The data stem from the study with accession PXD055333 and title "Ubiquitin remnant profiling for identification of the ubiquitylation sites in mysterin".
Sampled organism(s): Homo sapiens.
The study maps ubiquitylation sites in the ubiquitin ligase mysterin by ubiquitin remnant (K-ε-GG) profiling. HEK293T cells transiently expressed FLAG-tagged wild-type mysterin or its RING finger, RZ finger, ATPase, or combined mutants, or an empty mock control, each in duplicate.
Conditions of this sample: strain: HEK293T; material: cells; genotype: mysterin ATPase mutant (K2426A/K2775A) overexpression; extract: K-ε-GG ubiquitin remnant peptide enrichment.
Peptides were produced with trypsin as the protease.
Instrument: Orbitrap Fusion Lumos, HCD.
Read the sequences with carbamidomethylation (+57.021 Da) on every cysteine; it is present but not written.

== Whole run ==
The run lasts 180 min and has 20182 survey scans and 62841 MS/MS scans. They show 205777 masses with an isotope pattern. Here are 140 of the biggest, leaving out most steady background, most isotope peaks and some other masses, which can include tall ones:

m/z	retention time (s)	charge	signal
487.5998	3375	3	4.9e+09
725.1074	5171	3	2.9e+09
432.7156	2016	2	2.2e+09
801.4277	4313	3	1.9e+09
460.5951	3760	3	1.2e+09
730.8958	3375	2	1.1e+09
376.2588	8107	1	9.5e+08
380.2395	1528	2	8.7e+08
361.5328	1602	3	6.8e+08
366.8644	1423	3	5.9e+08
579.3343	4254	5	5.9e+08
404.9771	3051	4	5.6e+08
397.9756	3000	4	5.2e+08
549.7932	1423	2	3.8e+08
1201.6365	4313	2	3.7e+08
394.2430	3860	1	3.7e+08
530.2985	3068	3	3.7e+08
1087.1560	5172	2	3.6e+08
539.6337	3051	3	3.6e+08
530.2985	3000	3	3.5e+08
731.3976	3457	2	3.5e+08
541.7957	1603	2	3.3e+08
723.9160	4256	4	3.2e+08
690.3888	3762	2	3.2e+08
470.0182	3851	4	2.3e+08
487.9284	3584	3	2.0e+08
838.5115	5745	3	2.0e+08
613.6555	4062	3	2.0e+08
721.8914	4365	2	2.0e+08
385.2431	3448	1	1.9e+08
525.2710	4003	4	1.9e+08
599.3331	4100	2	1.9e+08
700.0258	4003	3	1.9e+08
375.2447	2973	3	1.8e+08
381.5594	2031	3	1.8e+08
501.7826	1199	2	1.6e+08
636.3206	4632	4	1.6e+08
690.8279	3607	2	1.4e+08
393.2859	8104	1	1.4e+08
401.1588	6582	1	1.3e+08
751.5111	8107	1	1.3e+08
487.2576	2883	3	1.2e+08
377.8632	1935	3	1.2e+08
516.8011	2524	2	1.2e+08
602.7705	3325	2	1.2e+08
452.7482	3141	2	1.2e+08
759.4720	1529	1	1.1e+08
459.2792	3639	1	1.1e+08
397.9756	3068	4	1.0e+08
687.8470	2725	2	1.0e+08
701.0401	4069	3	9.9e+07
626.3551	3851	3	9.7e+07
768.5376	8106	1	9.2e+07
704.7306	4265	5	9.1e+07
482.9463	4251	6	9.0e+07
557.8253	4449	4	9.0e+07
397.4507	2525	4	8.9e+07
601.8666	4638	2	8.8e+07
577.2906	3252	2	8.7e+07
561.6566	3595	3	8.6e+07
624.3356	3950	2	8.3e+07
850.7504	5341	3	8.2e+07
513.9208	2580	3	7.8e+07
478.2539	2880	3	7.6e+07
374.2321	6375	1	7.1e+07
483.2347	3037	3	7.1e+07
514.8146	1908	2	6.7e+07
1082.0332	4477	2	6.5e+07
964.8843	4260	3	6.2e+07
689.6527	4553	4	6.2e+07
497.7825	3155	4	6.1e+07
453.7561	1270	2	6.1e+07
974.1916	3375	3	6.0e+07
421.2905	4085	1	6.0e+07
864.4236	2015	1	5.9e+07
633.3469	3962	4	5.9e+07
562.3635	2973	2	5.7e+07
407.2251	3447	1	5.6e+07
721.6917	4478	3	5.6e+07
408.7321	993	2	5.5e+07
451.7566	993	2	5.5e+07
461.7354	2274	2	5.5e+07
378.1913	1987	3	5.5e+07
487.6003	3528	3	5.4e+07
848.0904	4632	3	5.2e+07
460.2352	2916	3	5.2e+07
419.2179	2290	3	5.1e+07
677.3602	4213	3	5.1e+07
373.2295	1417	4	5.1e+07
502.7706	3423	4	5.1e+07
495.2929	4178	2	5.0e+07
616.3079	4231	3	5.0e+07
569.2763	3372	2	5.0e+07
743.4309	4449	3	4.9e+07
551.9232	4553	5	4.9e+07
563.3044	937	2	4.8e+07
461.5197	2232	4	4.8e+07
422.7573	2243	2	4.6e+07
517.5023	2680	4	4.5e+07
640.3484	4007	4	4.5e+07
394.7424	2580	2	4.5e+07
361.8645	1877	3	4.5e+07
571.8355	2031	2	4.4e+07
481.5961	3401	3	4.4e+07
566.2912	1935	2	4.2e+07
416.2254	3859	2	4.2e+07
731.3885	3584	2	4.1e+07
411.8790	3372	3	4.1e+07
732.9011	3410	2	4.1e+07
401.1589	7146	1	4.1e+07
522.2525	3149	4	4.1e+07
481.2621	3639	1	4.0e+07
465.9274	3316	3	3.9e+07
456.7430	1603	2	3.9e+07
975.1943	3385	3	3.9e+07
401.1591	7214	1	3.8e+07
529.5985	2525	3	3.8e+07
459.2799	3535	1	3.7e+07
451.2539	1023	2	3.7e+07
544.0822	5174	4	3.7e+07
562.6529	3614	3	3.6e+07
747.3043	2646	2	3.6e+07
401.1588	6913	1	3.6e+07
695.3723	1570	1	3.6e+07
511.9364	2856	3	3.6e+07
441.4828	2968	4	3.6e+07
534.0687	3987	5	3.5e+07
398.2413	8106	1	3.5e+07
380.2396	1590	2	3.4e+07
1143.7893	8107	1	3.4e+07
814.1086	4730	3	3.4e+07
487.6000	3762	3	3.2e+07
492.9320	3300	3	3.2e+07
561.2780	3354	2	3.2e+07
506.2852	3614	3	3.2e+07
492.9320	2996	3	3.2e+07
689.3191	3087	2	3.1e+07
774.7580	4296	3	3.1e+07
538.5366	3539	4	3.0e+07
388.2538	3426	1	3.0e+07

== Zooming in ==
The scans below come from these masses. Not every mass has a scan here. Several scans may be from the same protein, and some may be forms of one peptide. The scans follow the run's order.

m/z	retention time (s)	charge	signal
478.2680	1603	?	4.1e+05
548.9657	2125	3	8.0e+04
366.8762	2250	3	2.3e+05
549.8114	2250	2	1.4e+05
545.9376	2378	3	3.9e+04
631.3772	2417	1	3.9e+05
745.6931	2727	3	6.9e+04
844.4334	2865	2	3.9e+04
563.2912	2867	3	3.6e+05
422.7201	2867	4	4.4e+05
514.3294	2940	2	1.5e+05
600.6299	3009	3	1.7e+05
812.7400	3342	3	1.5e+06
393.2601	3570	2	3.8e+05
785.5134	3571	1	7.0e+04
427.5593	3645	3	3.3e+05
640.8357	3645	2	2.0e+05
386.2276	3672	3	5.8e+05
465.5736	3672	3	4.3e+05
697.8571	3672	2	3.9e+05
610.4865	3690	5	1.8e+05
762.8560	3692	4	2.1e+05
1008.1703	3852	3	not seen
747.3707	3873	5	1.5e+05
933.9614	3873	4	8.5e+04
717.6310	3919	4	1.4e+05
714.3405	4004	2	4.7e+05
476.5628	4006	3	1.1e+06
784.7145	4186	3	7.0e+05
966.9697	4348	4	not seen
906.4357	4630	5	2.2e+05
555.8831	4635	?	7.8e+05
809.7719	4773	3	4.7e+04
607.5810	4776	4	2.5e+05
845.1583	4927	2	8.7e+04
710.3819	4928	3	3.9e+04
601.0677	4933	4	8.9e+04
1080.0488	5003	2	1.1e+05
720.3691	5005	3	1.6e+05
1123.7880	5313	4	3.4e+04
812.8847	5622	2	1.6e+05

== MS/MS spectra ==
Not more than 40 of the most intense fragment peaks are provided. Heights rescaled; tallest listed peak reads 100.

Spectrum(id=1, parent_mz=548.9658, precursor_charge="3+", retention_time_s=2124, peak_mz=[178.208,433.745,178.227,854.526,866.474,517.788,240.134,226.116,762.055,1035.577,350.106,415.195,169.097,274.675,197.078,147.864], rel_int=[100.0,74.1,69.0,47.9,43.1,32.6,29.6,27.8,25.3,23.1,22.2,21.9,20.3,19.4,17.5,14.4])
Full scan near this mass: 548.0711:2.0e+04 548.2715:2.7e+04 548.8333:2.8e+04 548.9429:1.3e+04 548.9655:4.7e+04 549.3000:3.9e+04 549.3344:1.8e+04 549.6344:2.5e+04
ID: GAPAAATAPAPTAHK[GG]AK - 55%; alternatively other - 45%
Source protein: Histone H1.10 (H1-10, Q92522), if the peptide is right
Explained peaks:
- y7, 866.474
- y7++, 433.745
- y9++ +PA, 517.788
- b3 +GAP, 226.116
- int APA, 240.134

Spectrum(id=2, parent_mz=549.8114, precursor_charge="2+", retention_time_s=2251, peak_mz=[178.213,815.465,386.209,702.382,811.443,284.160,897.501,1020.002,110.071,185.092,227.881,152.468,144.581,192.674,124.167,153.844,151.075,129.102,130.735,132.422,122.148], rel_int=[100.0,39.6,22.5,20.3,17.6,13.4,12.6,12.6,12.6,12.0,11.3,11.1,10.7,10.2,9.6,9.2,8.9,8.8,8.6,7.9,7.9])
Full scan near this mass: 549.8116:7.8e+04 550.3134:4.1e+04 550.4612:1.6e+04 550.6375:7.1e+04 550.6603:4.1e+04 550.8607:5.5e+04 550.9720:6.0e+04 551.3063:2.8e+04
ID: SPVLDTK[GG]PK - 85%; alternatively SPVLDTKPK[GG] - 5%
Source protein: Chloride channel CLIC-like protein 1 (CLCC1, Q96S66)
Explained peaks for the first candidate:
- y5, 702.382
- y6 +L, 815.465
- b2 +SP, 185.092
- b3 +V, 284.160
- y1-H2O, 129.102
- y7-NH3, 897.501

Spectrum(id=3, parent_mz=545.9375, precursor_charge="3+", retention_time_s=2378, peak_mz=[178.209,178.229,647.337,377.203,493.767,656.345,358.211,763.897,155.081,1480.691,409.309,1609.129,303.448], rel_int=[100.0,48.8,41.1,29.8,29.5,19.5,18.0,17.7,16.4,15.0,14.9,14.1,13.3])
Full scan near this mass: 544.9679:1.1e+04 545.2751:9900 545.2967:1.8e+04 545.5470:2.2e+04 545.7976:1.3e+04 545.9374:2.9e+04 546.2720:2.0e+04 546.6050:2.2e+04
ID: EATFSNPK[GG]TTSPNK - 60%; alternatively other - 40%
Source protein: Cold shock domain-containing protein E1 (CSDE1, O75534), if the peptide is right
Explained peaks:
- y3 +PNK, 358.211
- y6 +TTS, 647.337
- y8++ +PK[GG], 493.767

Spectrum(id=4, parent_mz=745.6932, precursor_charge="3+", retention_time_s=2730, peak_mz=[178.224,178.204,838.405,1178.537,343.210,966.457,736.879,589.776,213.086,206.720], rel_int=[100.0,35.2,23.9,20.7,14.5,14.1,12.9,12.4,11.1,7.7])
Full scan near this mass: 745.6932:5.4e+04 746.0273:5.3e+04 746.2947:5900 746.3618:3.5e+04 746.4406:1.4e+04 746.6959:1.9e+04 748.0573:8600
ID: AQLK[GG]SEAAGSPDQGSTYSPAR - 60%; alternatively other - 40%
Source protein: Chloride channel CLIC-like protein 1 (CLCC1, Q96S66), if the peptide is right
Explained peaks:
- y3 +PAR, 343.210
- y8, 838.405
- y9 +Q, 966.457
- y11 +PD, 1178.537
- y11++, 589.776

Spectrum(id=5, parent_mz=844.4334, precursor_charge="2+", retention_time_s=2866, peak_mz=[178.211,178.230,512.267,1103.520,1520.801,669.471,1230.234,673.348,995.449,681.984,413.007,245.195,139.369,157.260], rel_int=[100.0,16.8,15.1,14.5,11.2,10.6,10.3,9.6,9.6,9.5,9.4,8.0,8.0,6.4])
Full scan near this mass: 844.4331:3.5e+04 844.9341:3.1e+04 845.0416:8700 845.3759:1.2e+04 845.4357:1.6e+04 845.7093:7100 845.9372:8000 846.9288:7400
ID: AASLK[GG]SNYNLPMHK - 60%; alternatively other - 40%
Source protein: Large ribosomal subunit protein uL4 (RPL4, P36578), if the peptide is right
Explained peaks:
- y4, 512.267
- y9, 1103.520
- y10++ +K[GG], 673.348

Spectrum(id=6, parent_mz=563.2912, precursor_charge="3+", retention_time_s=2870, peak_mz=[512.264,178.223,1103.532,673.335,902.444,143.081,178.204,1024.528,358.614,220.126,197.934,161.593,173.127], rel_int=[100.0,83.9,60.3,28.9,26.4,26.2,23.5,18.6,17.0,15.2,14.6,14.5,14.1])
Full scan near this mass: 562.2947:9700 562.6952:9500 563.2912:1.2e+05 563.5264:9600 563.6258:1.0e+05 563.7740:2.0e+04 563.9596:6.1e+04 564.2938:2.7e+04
ID: AASLK[GG]SNYNLPMHK - 90%
Source protein: Large ribosomal subunit protein uL4 (RPL4, P36578)
Explained peaks:
- y4, 512.264
- y7 +YNL, 902.444
- y9 +SN, 1103.532
- y10++ +K[GG], 673.335
- b2 +AA, 143.081

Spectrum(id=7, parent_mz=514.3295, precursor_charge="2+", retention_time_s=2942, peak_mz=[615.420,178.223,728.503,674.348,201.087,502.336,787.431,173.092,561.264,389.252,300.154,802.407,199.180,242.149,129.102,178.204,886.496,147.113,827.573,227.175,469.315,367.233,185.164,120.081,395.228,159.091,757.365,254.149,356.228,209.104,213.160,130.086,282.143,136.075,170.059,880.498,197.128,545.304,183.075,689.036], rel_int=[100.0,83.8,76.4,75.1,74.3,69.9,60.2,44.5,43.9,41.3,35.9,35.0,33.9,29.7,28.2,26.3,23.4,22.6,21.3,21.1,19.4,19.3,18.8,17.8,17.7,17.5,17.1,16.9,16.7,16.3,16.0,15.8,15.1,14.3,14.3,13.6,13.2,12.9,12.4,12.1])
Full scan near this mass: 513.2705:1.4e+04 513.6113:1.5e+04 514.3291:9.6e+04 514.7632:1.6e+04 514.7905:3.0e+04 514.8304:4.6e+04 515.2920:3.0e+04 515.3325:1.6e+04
ID: EAVLLLK[GG]K - 99%
Source protein: Large ribosomal subunit protein uL4 (RPL4, P36578)
Explained peaks:
- y1 +K, 147.113
- y2 +K[GG], 389.252
- y3 +L, 502.336
- y4 +L, 615.420
- y5 +L, 728.503
- y6 +V, 827.573
- b2 +EA, 201.087
- b3 +V, 300.154
- y1-H2O, 129.102
- y1-NH3, 130.086
- b2-H2O, 183.075
- b3-H2O, 282.143
- b4-H2O, 395.228
- a2, 173.092
- int VL-CO, 185.164
- int LL-CO, 199.180
- int VL, 213.160
- int LL, 227.175
- int LK[GG], 356.228
- int LLK[GG], 469.315

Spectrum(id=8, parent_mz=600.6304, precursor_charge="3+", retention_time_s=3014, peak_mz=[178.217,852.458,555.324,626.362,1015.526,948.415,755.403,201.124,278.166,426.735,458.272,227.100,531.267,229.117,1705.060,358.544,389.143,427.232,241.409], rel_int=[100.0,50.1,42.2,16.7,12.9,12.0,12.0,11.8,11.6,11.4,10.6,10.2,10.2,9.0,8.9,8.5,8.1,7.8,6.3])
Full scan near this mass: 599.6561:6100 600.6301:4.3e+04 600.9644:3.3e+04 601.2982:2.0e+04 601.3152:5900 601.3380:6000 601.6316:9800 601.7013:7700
ID: VECGPK[GG]YPEAPPSVR - 99%
Source protein: Ubiquitin-conjugating enzyme E2 variant 2 (UBE2V2, Q15819)
Explained peaks:
- y4, 458.272
- y5 +P, 555.324
- y5++, 278.166
- y6 +A, 626.362
- y7 +E, 755.403
- y8 +P, 852.458
- y8++, 426.735
- y9 +Y, 1015.526
- b2 +VE, 229.117
- b3 +C, 389.143
- b7, 948.415
- a2, 201.124

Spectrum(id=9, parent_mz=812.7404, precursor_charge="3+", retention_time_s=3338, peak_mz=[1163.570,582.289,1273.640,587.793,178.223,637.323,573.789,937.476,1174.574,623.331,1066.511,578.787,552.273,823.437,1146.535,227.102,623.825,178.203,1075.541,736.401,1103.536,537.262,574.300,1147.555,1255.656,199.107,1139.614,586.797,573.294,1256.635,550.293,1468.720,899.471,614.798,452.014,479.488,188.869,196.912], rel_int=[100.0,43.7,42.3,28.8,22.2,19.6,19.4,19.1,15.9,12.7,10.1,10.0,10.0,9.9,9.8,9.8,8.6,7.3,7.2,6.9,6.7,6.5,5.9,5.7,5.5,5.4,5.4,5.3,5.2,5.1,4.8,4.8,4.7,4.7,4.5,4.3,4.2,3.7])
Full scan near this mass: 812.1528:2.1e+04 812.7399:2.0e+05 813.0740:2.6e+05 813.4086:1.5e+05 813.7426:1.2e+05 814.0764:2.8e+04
ID: TPK[GG]EKEEFAVPENSSVQQFK - 45%; alternatively TPKEK[GG]EEFAVPENSSVQQFK - 40%
Source protein: Ubiquilin-1 (UBQLN1, Q9UMX0) (or a close relative)
Explained peaks for the first candidate:
- y4, 550.293
- y6 +SV, 736.401
- y7 +S, 823.437
- y8 +N, 937.476
- y9 +E, 1066.511
- y10 +P, 1163.570
- y10++, 582.289
- b2 +TP, 199.107
- b8, 1103.536
- b8++, 552.273
- b9 +A, 1174.574
- b9++, 587.793
- b10 +V, 1273.640
- b10++, 637.323
- y10-NH3, 1146.535
- b9-H2O++, 578.787
- a8, 1075.541
- int PE, 227.102

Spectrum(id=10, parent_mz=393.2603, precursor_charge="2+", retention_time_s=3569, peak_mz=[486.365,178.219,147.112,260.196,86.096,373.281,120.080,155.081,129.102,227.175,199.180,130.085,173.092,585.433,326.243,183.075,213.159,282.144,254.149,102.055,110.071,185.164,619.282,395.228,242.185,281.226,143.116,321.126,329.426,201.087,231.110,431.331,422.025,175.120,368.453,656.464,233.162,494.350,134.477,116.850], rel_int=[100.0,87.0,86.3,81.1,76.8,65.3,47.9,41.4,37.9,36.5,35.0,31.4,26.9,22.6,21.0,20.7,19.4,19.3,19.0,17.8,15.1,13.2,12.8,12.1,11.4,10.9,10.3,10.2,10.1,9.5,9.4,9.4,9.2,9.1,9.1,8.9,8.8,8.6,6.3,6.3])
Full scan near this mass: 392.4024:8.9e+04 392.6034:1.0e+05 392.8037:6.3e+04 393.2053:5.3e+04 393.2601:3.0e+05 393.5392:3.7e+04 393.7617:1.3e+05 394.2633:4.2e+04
Relative to scan 7, this peptide measures about 242.14 Da lighter. Shared peaks include scan 7's b2 and y1. Moved by the same mass: that scan's y3 to 260.196 (y2 here), y4 to 373.281 (y3 here), y5 to 486.365 (y4 here), y6 to 585.433 (y5 here).
ID: EAVLLLK - 99%
Source protein: Large ribosomal subunit protein uL4 (RPL4, P36578)
Explained peaks:
- y1 +K, 147.112
- y2 +L, 260.196
- y3 +L, 373.281
- y4 +L, 486.365
- y5 +V, 585.433
- y6 +A, 656.464
- b2 +EA, 201.087
- y1-H2O, 129.102
- y1-NH3, 130.085
- y2-H2O, 242.185
- b2-H2O, 183.075
- b3-H2O, 282.144
- b4-H2O, 395.228
- a1, 102.055
- a2, 173.092
- int VL-CO, 185.164
- int LL-CO, 199.180
- int VL, 213.159
- int LL, 227.175
- int VLL, 326.243
- imm L/I, 86.096

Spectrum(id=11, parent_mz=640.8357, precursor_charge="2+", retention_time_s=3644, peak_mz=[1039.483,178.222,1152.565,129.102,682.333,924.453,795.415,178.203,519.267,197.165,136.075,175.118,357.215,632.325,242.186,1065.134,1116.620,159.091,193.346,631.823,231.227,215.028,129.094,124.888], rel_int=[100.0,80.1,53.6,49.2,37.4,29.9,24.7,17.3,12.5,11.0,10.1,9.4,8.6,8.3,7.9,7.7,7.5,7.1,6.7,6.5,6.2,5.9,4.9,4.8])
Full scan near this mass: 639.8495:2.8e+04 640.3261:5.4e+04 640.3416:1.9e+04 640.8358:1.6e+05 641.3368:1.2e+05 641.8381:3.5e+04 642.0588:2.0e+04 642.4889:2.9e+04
ID: KLDELYGTWR - 99%
Source protein: Large ribosomal subunit protein uL4 (RPL4, P36578)
Explained peaks:
- y1 +R, 175.118
- y4 +GTW, 519.267
- y5 +Y, 682.333
- y6 +L, 795.415
- y7 +E, 924.453
- y8 +D, 1039.483
- y9 +L, 1152.565
- b2 +KL, 242.186
- b3 +D, 357.215
- prec-H2O++, 631.823
- prec-NH3++, 632.325
- imm Y, 136.075
- imm W, 159.091

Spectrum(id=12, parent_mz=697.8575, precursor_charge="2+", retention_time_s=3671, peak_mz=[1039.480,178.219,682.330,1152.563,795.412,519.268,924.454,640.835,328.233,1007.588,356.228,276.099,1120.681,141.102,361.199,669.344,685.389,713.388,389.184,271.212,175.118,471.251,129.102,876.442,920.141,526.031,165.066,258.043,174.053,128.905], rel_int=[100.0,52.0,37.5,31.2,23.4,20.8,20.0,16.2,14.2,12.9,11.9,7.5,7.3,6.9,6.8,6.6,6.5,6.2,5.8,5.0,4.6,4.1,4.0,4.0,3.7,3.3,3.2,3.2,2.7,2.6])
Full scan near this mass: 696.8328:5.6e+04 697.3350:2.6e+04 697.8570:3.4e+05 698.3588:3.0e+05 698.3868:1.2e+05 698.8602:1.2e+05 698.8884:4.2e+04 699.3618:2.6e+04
Relative to scan 11, this peptide measures about 114.04 Da heavier. The peaks in common include that scan's y1, y4, y5, y6, y7, y8 and y9. Moved by the same mass: scan 11's b2 to 356.228, b3 to 471.251.
ID: K[GG]LDELYGTWR - 99%
Source protein: Large ribosomal subunit protein uL4 (RPL4, P36578)
Explained peaks:
- y1 +R, 175.118
- y2 +W, 361.199
- y4 +GT, 519.268
- y5 +Y, 682.330
- y6 +L, 795.412
- y7 +E, 924.454
- y8 +D, 1039.480
- y9 +L, 1152.563
- b2 +K[GG]L, 356.228
- b3 +D, 471.251
- b6 +ELY, 876.442
- a2, 328.233

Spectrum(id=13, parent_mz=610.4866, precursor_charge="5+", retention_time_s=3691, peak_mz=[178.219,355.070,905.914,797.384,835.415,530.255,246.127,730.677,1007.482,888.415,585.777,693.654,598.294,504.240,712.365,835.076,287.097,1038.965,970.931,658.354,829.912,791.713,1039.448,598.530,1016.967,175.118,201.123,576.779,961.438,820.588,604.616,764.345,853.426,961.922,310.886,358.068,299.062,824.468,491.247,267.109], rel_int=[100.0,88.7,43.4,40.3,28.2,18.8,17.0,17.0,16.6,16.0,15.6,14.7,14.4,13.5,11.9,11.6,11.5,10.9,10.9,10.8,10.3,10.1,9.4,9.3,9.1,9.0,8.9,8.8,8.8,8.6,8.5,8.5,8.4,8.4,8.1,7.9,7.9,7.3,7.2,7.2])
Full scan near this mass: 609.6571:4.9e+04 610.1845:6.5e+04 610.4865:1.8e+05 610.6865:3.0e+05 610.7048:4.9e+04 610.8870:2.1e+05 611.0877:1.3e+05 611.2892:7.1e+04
ID: NGDVCISILHEPGEDK[GG]YGYEKPEER - 99%
Source protein: Ubiquitin-conjugating enzyme E2 G1 (UBE2G1, P62253)
Explained peaks:
- y1 +R, 175.118
- y4 +PEE, 530.255
- y5 +K, 658.354
- y8 +GYE, 1007.482
- y8++, 504.240
- y9++ +Y, 585.777
- y11++ +DK[GG], 764.345
- y14++ +PGE, 905.914
- y16++ +HE, 1038.965
- y17+++ +L, 730.677
- y19+++ +SI, 797.384
- y20+++ +I, 835.076
- y21+++ +C, 888.415
- b3 +NGD, 287.097
- y9-H2O++, 576.779
- y15-H2O++, 961.438
- y15-NH3++, 961.922
- y20+++ iso1, 835.415

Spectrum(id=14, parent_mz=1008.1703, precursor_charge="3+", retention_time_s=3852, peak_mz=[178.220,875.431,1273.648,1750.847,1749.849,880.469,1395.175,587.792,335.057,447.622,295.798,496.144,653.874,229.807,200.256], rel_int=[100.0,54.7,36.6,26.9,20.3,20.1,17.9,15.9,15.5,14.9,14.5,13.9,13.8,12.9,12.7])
ID: TPK[GG]EKEEFAVPENSSVQQFKEEISK - 30%; alternatively TPKEK[GG]EEFAVPENSSVQQFKEEISK - 30%; alternatively other - 40%
Source protein: Ubiquilin-1 (UBQLN1, Q9UMX0), if the peptide is right
Explained peaks for the first candidate:
- y7, 880.469
- y15, 1749.849
- y15++, 875.431
- b9++, 587.792
- b10 +V, 1273.648
- b23++, 1395.175
- y15 iso1, 1750.847

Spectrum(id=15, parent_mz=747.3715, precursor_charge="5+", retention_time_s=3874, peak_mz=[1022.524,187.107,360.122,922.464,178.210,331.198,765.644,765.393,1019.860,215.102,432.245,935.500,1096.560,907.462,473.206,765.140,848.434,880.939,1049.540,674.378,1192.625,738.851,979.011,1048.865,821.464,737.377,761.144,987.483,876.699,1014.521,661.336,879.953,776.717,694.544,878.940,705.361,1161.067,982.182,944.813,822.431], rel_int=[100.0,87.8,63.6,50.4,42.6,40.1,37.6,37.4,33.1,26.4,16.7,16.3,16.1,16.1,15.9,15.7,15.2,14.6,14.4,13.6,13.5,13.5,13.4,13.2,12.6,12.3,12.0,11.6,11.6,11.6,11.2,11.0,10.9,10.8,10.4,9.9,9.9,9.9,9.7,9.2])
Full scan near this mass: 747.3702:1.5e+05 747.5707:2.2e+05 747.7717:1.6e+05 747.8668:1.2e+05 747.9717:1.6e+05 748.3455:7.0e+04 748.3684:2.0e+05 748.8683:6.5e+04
ID: DVEGSTSPQIGDKVEFSISDK[GG]QRPGQQVATCVR - 90%
Source protein: Cold shock domain-containing protein E1 (CSDE1, O75534)
Explained peaks:
- y6, 705.361
- y14++, 878.940
- y15++ +S, 922.464
- y16++ +I, 979.011
- y17++ +S, 1022.524
- y24+++, 944.813
- y26+++ +PQ, 1019.860
- y27+++ +S, 1048.865
- b2 +DV, 215.102
- a2, 187.107

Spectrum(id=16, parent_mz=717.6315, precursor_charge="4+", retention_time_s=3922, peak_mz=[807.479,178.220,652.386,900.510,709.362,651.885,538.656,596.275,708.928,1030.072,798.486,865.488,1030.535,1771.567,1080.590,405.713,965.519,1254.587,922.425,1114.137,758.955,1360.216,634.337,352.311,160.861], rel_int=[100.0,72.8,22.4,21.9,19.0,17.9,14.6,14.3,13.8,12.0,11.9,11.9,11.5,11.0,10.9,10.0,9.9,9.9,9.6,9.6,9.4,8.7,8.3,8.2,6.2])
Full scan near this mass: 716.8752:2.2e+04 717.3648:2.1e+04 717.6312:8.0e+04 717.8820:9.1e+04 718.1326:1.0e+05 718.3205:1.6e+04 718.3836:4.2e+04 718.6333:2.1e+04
ID: THSVNGITEEADPTIYSGK[GG]VIRPLR - 90%
Source protein: Cold shock domain-containing protein E1 (CSDE1, O75534)
Explained peaks:
- y10++, 651.885
- y12++ +TI, 758.955
- y13++ +P, 807.479
- y13+++, 538.656
- y15++ +AD, 900.510
- b6, 596.275
- b7 +I, 709.362
- b8++ +T, 405.713
- b9-NH3, 922.425
- y10++ iso1, 652.386

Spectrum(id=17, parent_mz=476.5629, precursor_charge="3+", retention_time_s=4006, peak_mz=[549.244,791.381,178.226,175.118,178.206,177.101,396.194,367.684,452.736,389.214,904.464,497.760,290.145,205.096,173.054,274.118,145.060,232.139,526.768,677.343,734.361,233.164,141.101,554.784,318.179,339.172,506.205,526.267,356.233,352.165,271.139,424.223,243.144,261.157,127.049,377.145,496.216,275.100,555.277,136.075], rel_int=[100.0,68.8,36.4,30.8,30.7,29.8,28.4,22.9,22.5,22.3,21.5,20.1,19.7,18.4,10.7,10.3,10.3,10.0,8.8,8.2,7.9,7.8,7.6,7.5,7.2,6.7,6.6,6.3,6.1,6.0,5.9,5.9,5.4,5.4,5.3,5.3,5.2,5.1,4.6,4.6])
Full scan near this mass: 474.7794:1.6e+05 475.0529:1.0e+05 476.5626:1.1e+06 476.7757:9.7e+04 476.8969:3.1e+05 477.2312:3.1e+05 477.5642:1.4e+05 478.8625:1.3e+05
ID: DGFGFIK[GG]CVDR - 99%
Source protein: Cold shock domain-containing protein E1 (CSDE1, O75534)
Explained peaks:
- y1 +R, 175.118
- y2 +D, 290.145
- y3 +V, 389.214
- y4 +C, 549.244
- y5 +K[GG], 791.381
- y5++, 396.194
- y6 +I, 904.464
- y6++, 452.736
- y7++ +F, 526.267
- y8++ +G, 554.784
- b2 +DG, 173.054
- b4 +FG, 377.145
- b5-H2O, 506.205
- a2, 145.060
- int GF-CO, 177.101
- int GF, 205.096
- int FI-CO, 233.164
- int FI, 261.157
- int GFI, 318.179
- int FGF, 352.165

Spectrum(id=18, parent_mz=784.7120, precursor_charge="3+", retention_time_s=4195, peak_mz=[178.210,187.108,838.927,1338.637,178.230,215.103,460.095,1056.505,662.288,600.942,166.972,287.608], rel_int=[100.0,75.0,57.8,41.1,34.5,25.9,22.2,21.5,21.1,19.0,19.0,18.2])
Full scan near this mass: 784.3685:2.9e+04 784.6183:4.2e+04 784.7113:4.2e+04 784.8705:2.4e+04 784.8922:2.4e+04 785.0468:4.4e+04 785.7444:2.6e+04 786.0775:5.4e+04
ID: DVEGSTSPQIGDK[GG]VEFSISDK - 30%; alternatively DVEGSTSPQIGDKVEFSISDK[GG] - 25%; alternatively other - 45%
Source protein: Cold shock domain-containing protein E1 (CSDE1, O75534), if the peptide is right
Explained peaks for the first candidate:
- y11, 1338.637
- y14++ +PQI, 838.927
- b2 +DV, 215.103
- a2, 187.108

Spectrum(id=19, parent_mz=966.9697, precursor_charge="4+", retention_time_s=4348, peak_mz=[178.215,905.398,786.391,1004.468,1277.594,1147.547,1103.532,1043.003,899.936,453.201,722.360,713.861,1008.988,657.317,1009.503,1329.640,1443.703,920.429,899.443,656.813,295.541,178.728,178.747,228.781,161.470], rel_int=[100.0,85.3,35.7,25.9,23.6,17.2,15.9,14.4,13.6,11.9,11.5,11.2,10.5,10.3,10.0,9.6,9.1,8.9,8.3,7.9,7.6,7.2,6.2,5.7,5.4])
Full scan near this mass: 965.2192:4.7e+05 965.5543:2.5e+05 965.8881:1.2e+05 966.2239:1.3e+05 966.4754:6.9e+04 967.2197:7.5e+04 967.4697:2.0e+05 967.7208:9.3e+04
ID: DVFHNHGIHATTIQPEFASVGSK[GG]SSVVPCELACR - 60%; alternatively other - 40%
Source protein: Proton-coupled zinc antiporter SLC30A1 (SLC30A1, Q9Y6M5), if the peptide is right
Explained peaks:
- y7, 905.398
- y7++, 453.201
- y8 +V, 1004.468
- y9 +V, 1103.532
- y11 +SS, 1277.594
- y20++, 1147.547
- b8, 920.429
- b13, 1443.703
- b13++, 722.360
- b14++ +Q, 786.391
- b16++ +PE, 899.443
- b12-H2O++, 656.813
- b19-H2O++, 1043.003
- b24-NH3++, 1329.640
- b12-H2O++ iso1, 657.317

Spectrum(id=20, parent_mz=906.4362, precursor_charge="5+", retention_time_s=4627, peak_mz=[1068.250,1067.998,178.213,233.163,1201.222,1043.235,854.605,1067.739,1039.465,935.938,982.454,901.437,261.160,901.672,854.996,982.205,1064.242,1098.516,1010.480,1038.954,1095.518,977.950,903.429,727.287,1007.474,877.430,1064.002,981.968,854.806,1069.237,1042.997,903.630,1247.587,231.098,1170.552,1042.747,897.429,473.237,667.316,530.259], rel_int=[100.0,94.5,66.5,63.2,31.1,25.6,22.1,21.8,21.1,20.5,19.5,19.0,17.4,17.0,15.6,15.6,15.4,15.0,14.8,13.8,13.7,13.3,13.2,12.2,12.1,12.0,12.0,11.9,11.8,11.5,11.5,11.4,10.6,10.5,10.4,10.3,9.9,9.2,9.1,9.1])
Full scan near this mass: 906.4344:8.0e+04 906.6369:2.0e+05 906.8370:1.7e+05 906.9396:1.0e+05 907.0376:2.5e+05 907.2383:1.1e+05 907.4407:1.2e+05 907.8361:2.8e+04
ID: FITEIWHPNVDKNGDVCISILHEPGEDK[GG]YGYEKPEER - 45%; alternatively FITEIWHPNVDK[GG]NGDVCISILHEPGEDKYGYEKPEER - 10%; alternatively other - 45%
Source protein: Ubiquitin-conjugating enzyme E2 G1 (UBE2G1, P62253), if the peptide is right
Explained peaks for the first candidate:
- y4, 530.259
- y8, 1007.474
- y9 +Y, 1170.552
- y16++, 1038.954
- y17++ +L, 1095.518
- y30+++, 1201.222
- b2 +FI, 261.160
- b4-H2O, 473.237
- a2, 233.163
- y16++ iso1, 1039.465

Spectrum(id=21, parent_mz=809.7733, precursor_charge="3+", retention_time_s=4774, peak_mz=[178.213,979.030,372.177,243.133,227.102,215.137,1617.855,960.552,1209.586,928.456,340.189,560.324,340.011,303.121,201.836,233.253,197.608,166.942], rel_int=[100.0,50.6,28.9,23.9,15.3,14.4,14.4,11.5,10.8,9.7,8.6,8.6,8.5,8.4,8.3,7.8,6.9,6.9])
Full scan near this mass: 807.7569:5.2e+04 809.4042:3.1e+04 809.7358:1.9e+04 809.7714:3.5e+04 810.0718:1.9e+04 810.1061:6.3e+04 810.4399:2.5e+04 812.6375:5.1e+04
ID: IEEVPELPLVVEDKVEGYK[GG]K - 30%; alternatively IEEVPELPLVVEDK[GG]VEGYKK - 25%; alternatively other - 45%
Source protein: Large ribosomal subunit protein uL4 (RPL4, P36578), if the peptide is right
Explained peaks for the first candidate:
- y13, 1617.855
- y16++ +PEL, 979.030
- b2 +IE, 243.133
- b3 +E, 372.177
- a2, 215.137
- int PEL, 340.189

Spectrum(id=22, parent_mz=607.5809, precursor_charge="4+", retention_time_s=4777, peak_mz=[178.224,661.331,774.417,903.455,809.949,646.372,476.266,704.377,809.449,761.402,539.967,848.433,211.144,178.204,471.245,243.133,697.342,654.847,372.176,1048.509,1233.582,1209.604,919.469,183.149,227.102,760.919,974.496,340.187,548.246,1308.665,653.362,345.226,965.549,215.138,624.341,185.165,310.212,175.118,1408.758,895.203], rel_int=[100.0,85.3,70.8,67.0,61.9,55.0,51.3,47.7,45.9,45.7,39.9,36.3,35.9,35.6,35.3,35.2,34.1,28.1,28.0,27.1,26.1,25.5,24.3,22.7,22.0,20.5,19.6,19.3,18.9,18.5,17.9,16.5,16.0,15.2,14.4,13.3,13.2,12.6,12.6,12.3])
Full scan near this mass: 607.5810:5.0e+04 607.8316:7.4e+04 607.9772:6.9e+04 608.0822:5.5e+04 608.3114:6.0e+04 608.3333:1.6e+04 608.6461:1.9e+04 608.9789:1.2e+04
ID: IEEVPELPLVVEDK[GG]VEGYKK - 85%; alternatively IEEVPELPLVVEDKVEGYK[GG]K - 10%
Source protein: Large ribosomal subunit protein uL4 (RPL4, P36578)
Explained peaks for the first candidate:
- y5, 624.341
- y7 +K[GG]V, 965.549
- y9 +ED, 1209.604
- y10 +V, 1308.665
- y10++, 654.847
- y11++ +V, 704.377
- y12++ +L, 760.919
- y13++ +P, 809.449
- y13+++, 539.967
- b2 +IE, 243.133
- b3 +E, 372.176
- b4 +V, 471.245
- b6 +PE, 697.342
- a2, 215.138
- int PLV, 310.212
- int PEL, 340.187
- y13++ iso1, 809.949
Likely also present: RFDEILEASDGIMVAR (3+, m/z 607.98): y1 175.118, y3 345.226, y4 476.266, b4 548.246, y6 646.372, b5 661.331, y7 761.402, b6 774.417, y8 848.433, b7 903.455, y9 919.469, b8 974.496, y10 1048.509, b11 1233.582

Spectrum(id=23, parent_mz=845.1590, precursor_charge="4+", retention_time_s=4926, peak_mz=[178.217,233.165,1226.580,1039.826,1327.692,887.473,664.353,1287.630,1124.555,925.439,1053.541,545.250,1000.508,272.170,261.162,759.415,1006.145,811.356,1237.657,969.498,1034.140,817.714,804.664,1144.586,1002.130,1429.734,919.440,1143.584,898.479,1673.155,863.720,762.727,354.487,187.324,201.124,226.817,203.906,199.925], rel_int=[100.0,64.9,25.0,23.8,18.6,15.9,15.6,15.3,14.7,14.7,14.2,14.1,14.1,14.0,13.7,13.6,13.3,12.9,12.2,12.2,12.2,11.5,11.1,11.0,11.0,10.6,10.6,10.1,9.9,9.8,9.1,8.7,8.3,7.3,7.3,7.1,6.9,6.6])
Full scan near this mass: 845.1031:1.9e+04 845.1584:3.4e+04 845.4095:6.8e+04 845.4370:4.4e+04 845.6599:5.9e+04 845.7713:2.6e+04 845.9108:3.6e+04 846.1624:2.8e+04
ID: FITEIWHPNVDK[GG]N[Deamidated]GDVCISILHEPGEDK - 70%; alternatively FITEIWHPN[Deamidated]VDK[GG]NGDVCISILHEPGEDK - 15%; alternatively other - 15%
Source protein: Ubiquitin-conjugating enzyme E2 G1 (UBE2G1, P62253)
Explained peaks for the first candidate:
- y5, 545.250
- y7 +HE, 811.356
- y10 +SIL, 1124.555
- y21+++, 817.714
- y23+++ +WH, 925.439
- y25+++ +EI, 1006.145
- y26+++ +T, 1039.826
- b2 +FI, 261.162
- b10, 1237.657
- a2, 233.165

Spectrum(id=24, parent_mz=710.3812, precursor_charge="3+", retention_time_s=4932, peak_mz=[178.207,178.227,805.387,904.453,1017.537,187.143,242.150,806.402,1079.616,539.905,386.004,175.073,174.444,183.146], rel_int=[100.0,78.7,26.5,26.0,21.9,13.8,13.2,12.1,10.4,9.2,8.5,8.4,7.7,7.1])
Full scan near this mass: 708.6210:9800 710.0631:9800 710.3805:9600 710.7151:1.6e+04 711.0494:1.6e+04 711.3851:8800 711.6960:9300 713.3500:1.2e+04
ID: LQSEVAELK[GG]IVADQLCAK - 60%; alternatively other - 40%
Source protein: IST1 homolog (IST1, P53990), if the peptide is right
Explained peaks:
- y7, 805.387
- y8 +V, 904.453
- y9 +I, 1017.537
- b2 +LQ, 242.150

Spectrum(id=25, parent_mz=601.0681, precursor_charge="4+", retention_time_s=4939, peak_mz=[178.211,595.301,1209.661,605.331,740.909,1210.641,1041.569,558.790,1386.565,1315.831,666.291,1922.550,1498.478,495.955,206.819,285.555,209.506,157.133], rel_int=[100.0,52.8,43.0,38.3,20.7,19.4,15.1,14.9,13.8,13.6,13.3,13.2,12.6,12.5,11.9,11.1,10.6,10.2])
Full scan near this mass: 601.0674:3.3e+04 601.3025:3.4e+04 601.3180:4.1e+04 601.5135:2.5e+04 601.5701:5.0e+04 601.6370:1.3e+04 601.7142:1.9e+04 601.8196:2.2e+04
ID: YAICSALAASALPALVMSK[GG]GHR - 60%; alternatively other - 40%
Source protein: Large ribosomal subunit protein uL4 (RPL4, P36578), if the peptide is right
Explained peaks:
- y8, 1041.569
- y10 +PA, 1209.661
- y10++, 605.331
- y13++ +SAL, 740.909
- b6, 666.291

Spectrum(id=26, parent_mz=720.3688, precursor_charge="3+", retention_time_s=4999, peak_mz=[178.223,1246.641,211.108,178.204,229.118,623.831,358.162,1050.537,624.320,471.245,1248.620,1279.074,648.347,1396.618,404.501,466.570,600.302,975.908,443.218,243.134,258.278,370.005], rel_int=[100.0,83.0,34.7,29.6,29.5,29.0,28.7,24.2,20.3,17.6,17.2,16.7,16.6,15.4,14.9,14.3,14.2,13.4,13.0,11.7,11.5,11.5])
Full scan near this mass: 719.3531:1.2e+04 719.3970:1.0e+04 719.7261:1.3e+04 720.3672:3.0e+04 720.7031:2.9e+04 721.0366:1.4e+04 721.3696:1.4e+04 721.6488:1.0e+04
ID: [Acetyl]-SVELEEALPVTTAEGMAK[GG]K - 85%; alternatively other - 15%
Source protein: Histone H1.10 (H1-10, Q92522)
Explained peaks:
- y5, 648.347
- y9, 1050.537
- y11 +PV, 1246.641
- y11++, 623.831
- b2 +[Acetyl]-SV, 229.118
- b3 +E, 358.162
- b4 +L, 471.245
- b2-H2O, 211.108
- int EL, 243.134

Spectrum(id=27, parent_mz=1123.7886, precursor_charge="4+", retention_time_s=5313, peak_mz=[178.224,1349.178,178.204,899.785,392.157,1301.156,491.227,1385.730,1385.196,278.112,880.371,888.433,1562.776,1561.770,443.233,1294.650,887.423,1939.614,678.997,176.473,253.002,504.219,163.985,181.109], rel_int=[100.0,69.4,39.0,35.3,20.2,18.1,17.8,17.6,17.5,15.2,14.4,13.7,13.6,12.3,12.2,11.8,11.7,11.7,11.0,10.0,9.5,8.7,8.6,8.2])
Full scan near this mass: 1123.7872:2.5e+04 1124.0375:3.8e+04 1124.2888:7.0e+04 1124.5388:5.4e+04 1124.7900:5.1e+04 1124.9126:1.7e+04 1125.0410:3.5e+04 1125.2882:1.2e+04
ID: none found

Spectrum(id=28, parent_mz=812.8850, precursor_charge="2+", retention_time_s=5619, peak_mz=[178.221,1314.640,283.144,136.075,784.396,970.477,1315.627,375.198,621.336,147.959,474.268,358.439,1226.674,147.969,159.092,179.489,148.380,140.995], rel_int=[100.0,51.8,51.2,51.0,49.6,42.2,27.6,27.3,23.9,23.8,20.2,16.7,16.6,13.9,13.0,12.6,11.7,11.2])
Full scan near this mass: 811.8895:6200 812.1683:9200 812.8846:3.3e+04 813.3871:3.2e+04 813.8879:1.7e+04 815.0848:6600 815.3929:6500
ID: YFGGMVWYFVNNK - 99%
Source protein: Small ribosomal subunit protein mS22 (MRPS22, P82650)
Explained peaks:
- y3 +NNK, 375.198
- y4 +V, 474.268
- y5 +F, 621.336
- y6 +Y, 784.396
- y7 +W, 970.477
- y11, 1314.640
- a2, 283.144
- imm Y, 136.075
- imm W, 159.092

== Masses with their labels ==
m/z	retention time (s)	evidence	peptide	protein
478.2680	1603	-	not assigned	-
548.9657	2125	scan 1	GAPAAATAPAPTAHK[GG]AK (uncertain)	H1-10, if the peptide is right
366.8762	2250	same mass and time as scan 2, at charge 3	SPVLDTK[GG]PK (site uncertain)	CLCC1
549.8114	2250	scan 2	SPVLDTK[GG]PK (site uncertain)	CLCC1
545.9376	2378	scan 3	EATFSNPK[GG]TTSPNK (uncertain)	CSDE1, if the peptide is right
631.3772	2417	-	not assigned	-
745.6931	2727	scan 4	AQLK[GG]SEAAGSPDQGSTYSPAR (uncertain)	CLCC1, if the peptide is right
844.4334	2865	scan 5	AASLK[GG]SNYNLPMHK (uncertain)	RPL4, if the peptide is right
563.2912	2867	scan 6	AASLK[GG]SNYNLPMHK	RPL4
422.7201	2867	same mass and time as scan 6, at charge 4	AASLK[GG]SNYNLPMHK	RPL4
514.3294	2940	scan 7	EAVLLLK[GG]K	RPL4
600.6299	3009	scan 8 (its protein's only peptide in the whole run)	VECGPK[GG]YPEAPPSVR	UBE2V2 (rests on one peptide)
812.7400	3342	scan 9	TPK[GG]EKEEFAVPENSSVQQFK (site uncertain)	UBQLN1 (or a close relative)
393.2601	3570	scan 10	EAVLLLK	RPL4
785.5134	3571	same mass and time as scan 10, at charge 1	EAVLLLK	RPL4
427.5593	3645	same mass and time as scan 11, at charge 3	KLDELYGTWR	RPL4
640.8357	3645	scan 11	KLDELYGTWR	RPL4
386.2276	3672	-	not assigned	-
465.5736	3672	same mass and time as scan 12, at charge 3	K[GG]LDELYGTWR	RPL4
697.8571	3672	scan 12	K[GG]LDELYGTWR	RPL4
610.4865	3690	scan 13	NGDVCISILHEPGEDK[GG]YGYEKPEER	UBE2G1
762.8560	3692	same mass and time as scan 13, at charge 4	NGDVCISILHEPGEDK[GG]YGYEKPEER	UBE2G1
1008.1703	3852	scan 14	TPK[GG]EKEEFAVPENSSVQQFKEEISK (only a guess)	UBQLN1, if the peptide is right
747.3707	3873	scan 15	DVEGSTSPQIGDKVEFSISDK[GG]QRPGQQVATCVR	CSDE1
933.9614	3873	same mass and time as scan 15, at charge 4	DVEGSTSPQIGDKVEFSISDK[GG]QRPGQQVATCVR	CSDE1
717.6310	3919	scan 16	THSVNGITEEADPTIYSGK[GG]VIRPLR	CSDE1
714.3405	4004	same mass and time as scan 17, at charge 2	DGFGFIK[GG]CVDR	CSDE1
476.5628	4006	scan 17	DGFGFIK[GG]CVDR	CSDE1
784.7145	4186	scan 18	DVEGSTSPQIGDK[GG]VEFSISDK (only a guess)	CSDE1, if the peptide is right
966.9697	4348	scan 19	DVFHNHGIHATTIQPEFASVGSK[GG]SSVVPCELACR (uncertain)	SLC30A1, if the peptide is right
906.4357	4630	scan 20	FITEIWHPNVDKNGDVCISILHEPGEDK[GG]YGYEKPEER (only a guess)	UBE2G1, if the peptide is right
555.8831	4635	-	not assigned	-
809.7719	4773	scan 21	IEEVPELPLVVEDKVEGYK[GG]K (only a guess)	RPL4, if the peptide is right
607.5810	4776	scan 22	IEEVPELPLVVEDK[GG]VEGYKK (site uncertain)	RPL4
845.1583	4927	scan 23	FITEIWHPNVDK[GG]N[Deamidated]GDVCISILHEPGEDK (uncertain)	UBE2G1
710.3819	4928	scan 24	LQSEVAELK[GG]IVADQLCAK (uncertain)	IST1, if the peptide is right
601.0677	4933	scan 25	YAICSALAASALPALVMSK[GG]GHR (uncertain)	RPL4, if the peptide is right
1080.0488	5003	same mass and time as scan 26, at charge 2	[Acetyl]-SVELEEALPVTTAEGMAK[GG]K	H1-10
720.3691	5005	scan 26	[Acetyl]-SVELEEALPVTTAEGMAK[GG]K	H1-10
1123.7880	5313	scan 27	not assigned	-
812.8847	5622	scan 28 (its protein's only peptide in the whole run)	YFGGMVWYFVNNK	MRPS22 (rests on one peptide)

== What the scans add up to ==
- Scans 6, 7, 10, 11, 12 and 22: 5 peptides of Large ribosomal subunit protein uL4 (RPL4, P36578). These scans cover residues 144-163, 166-173, 259-268 and 270-283 of its 427 residues. Scans 5, 21 and 25 may belong here too.
- Scans 13 and 23: 2 peptides of Ubiquitin-conjugating enzyme E2 G1 (UBE2G1, P62253). These scans cover residues 74-110 of its 170 residues. Scan 20 may belong here too.
- Scans 15, 16 and 17: 3 peptides of Cold shock domain-containing protein E1 (CSDE1, O75534). These scans cover residues 358-368, 476-508 and 582-606 of its 798 residues. Scans 3 and 18 may belong here too.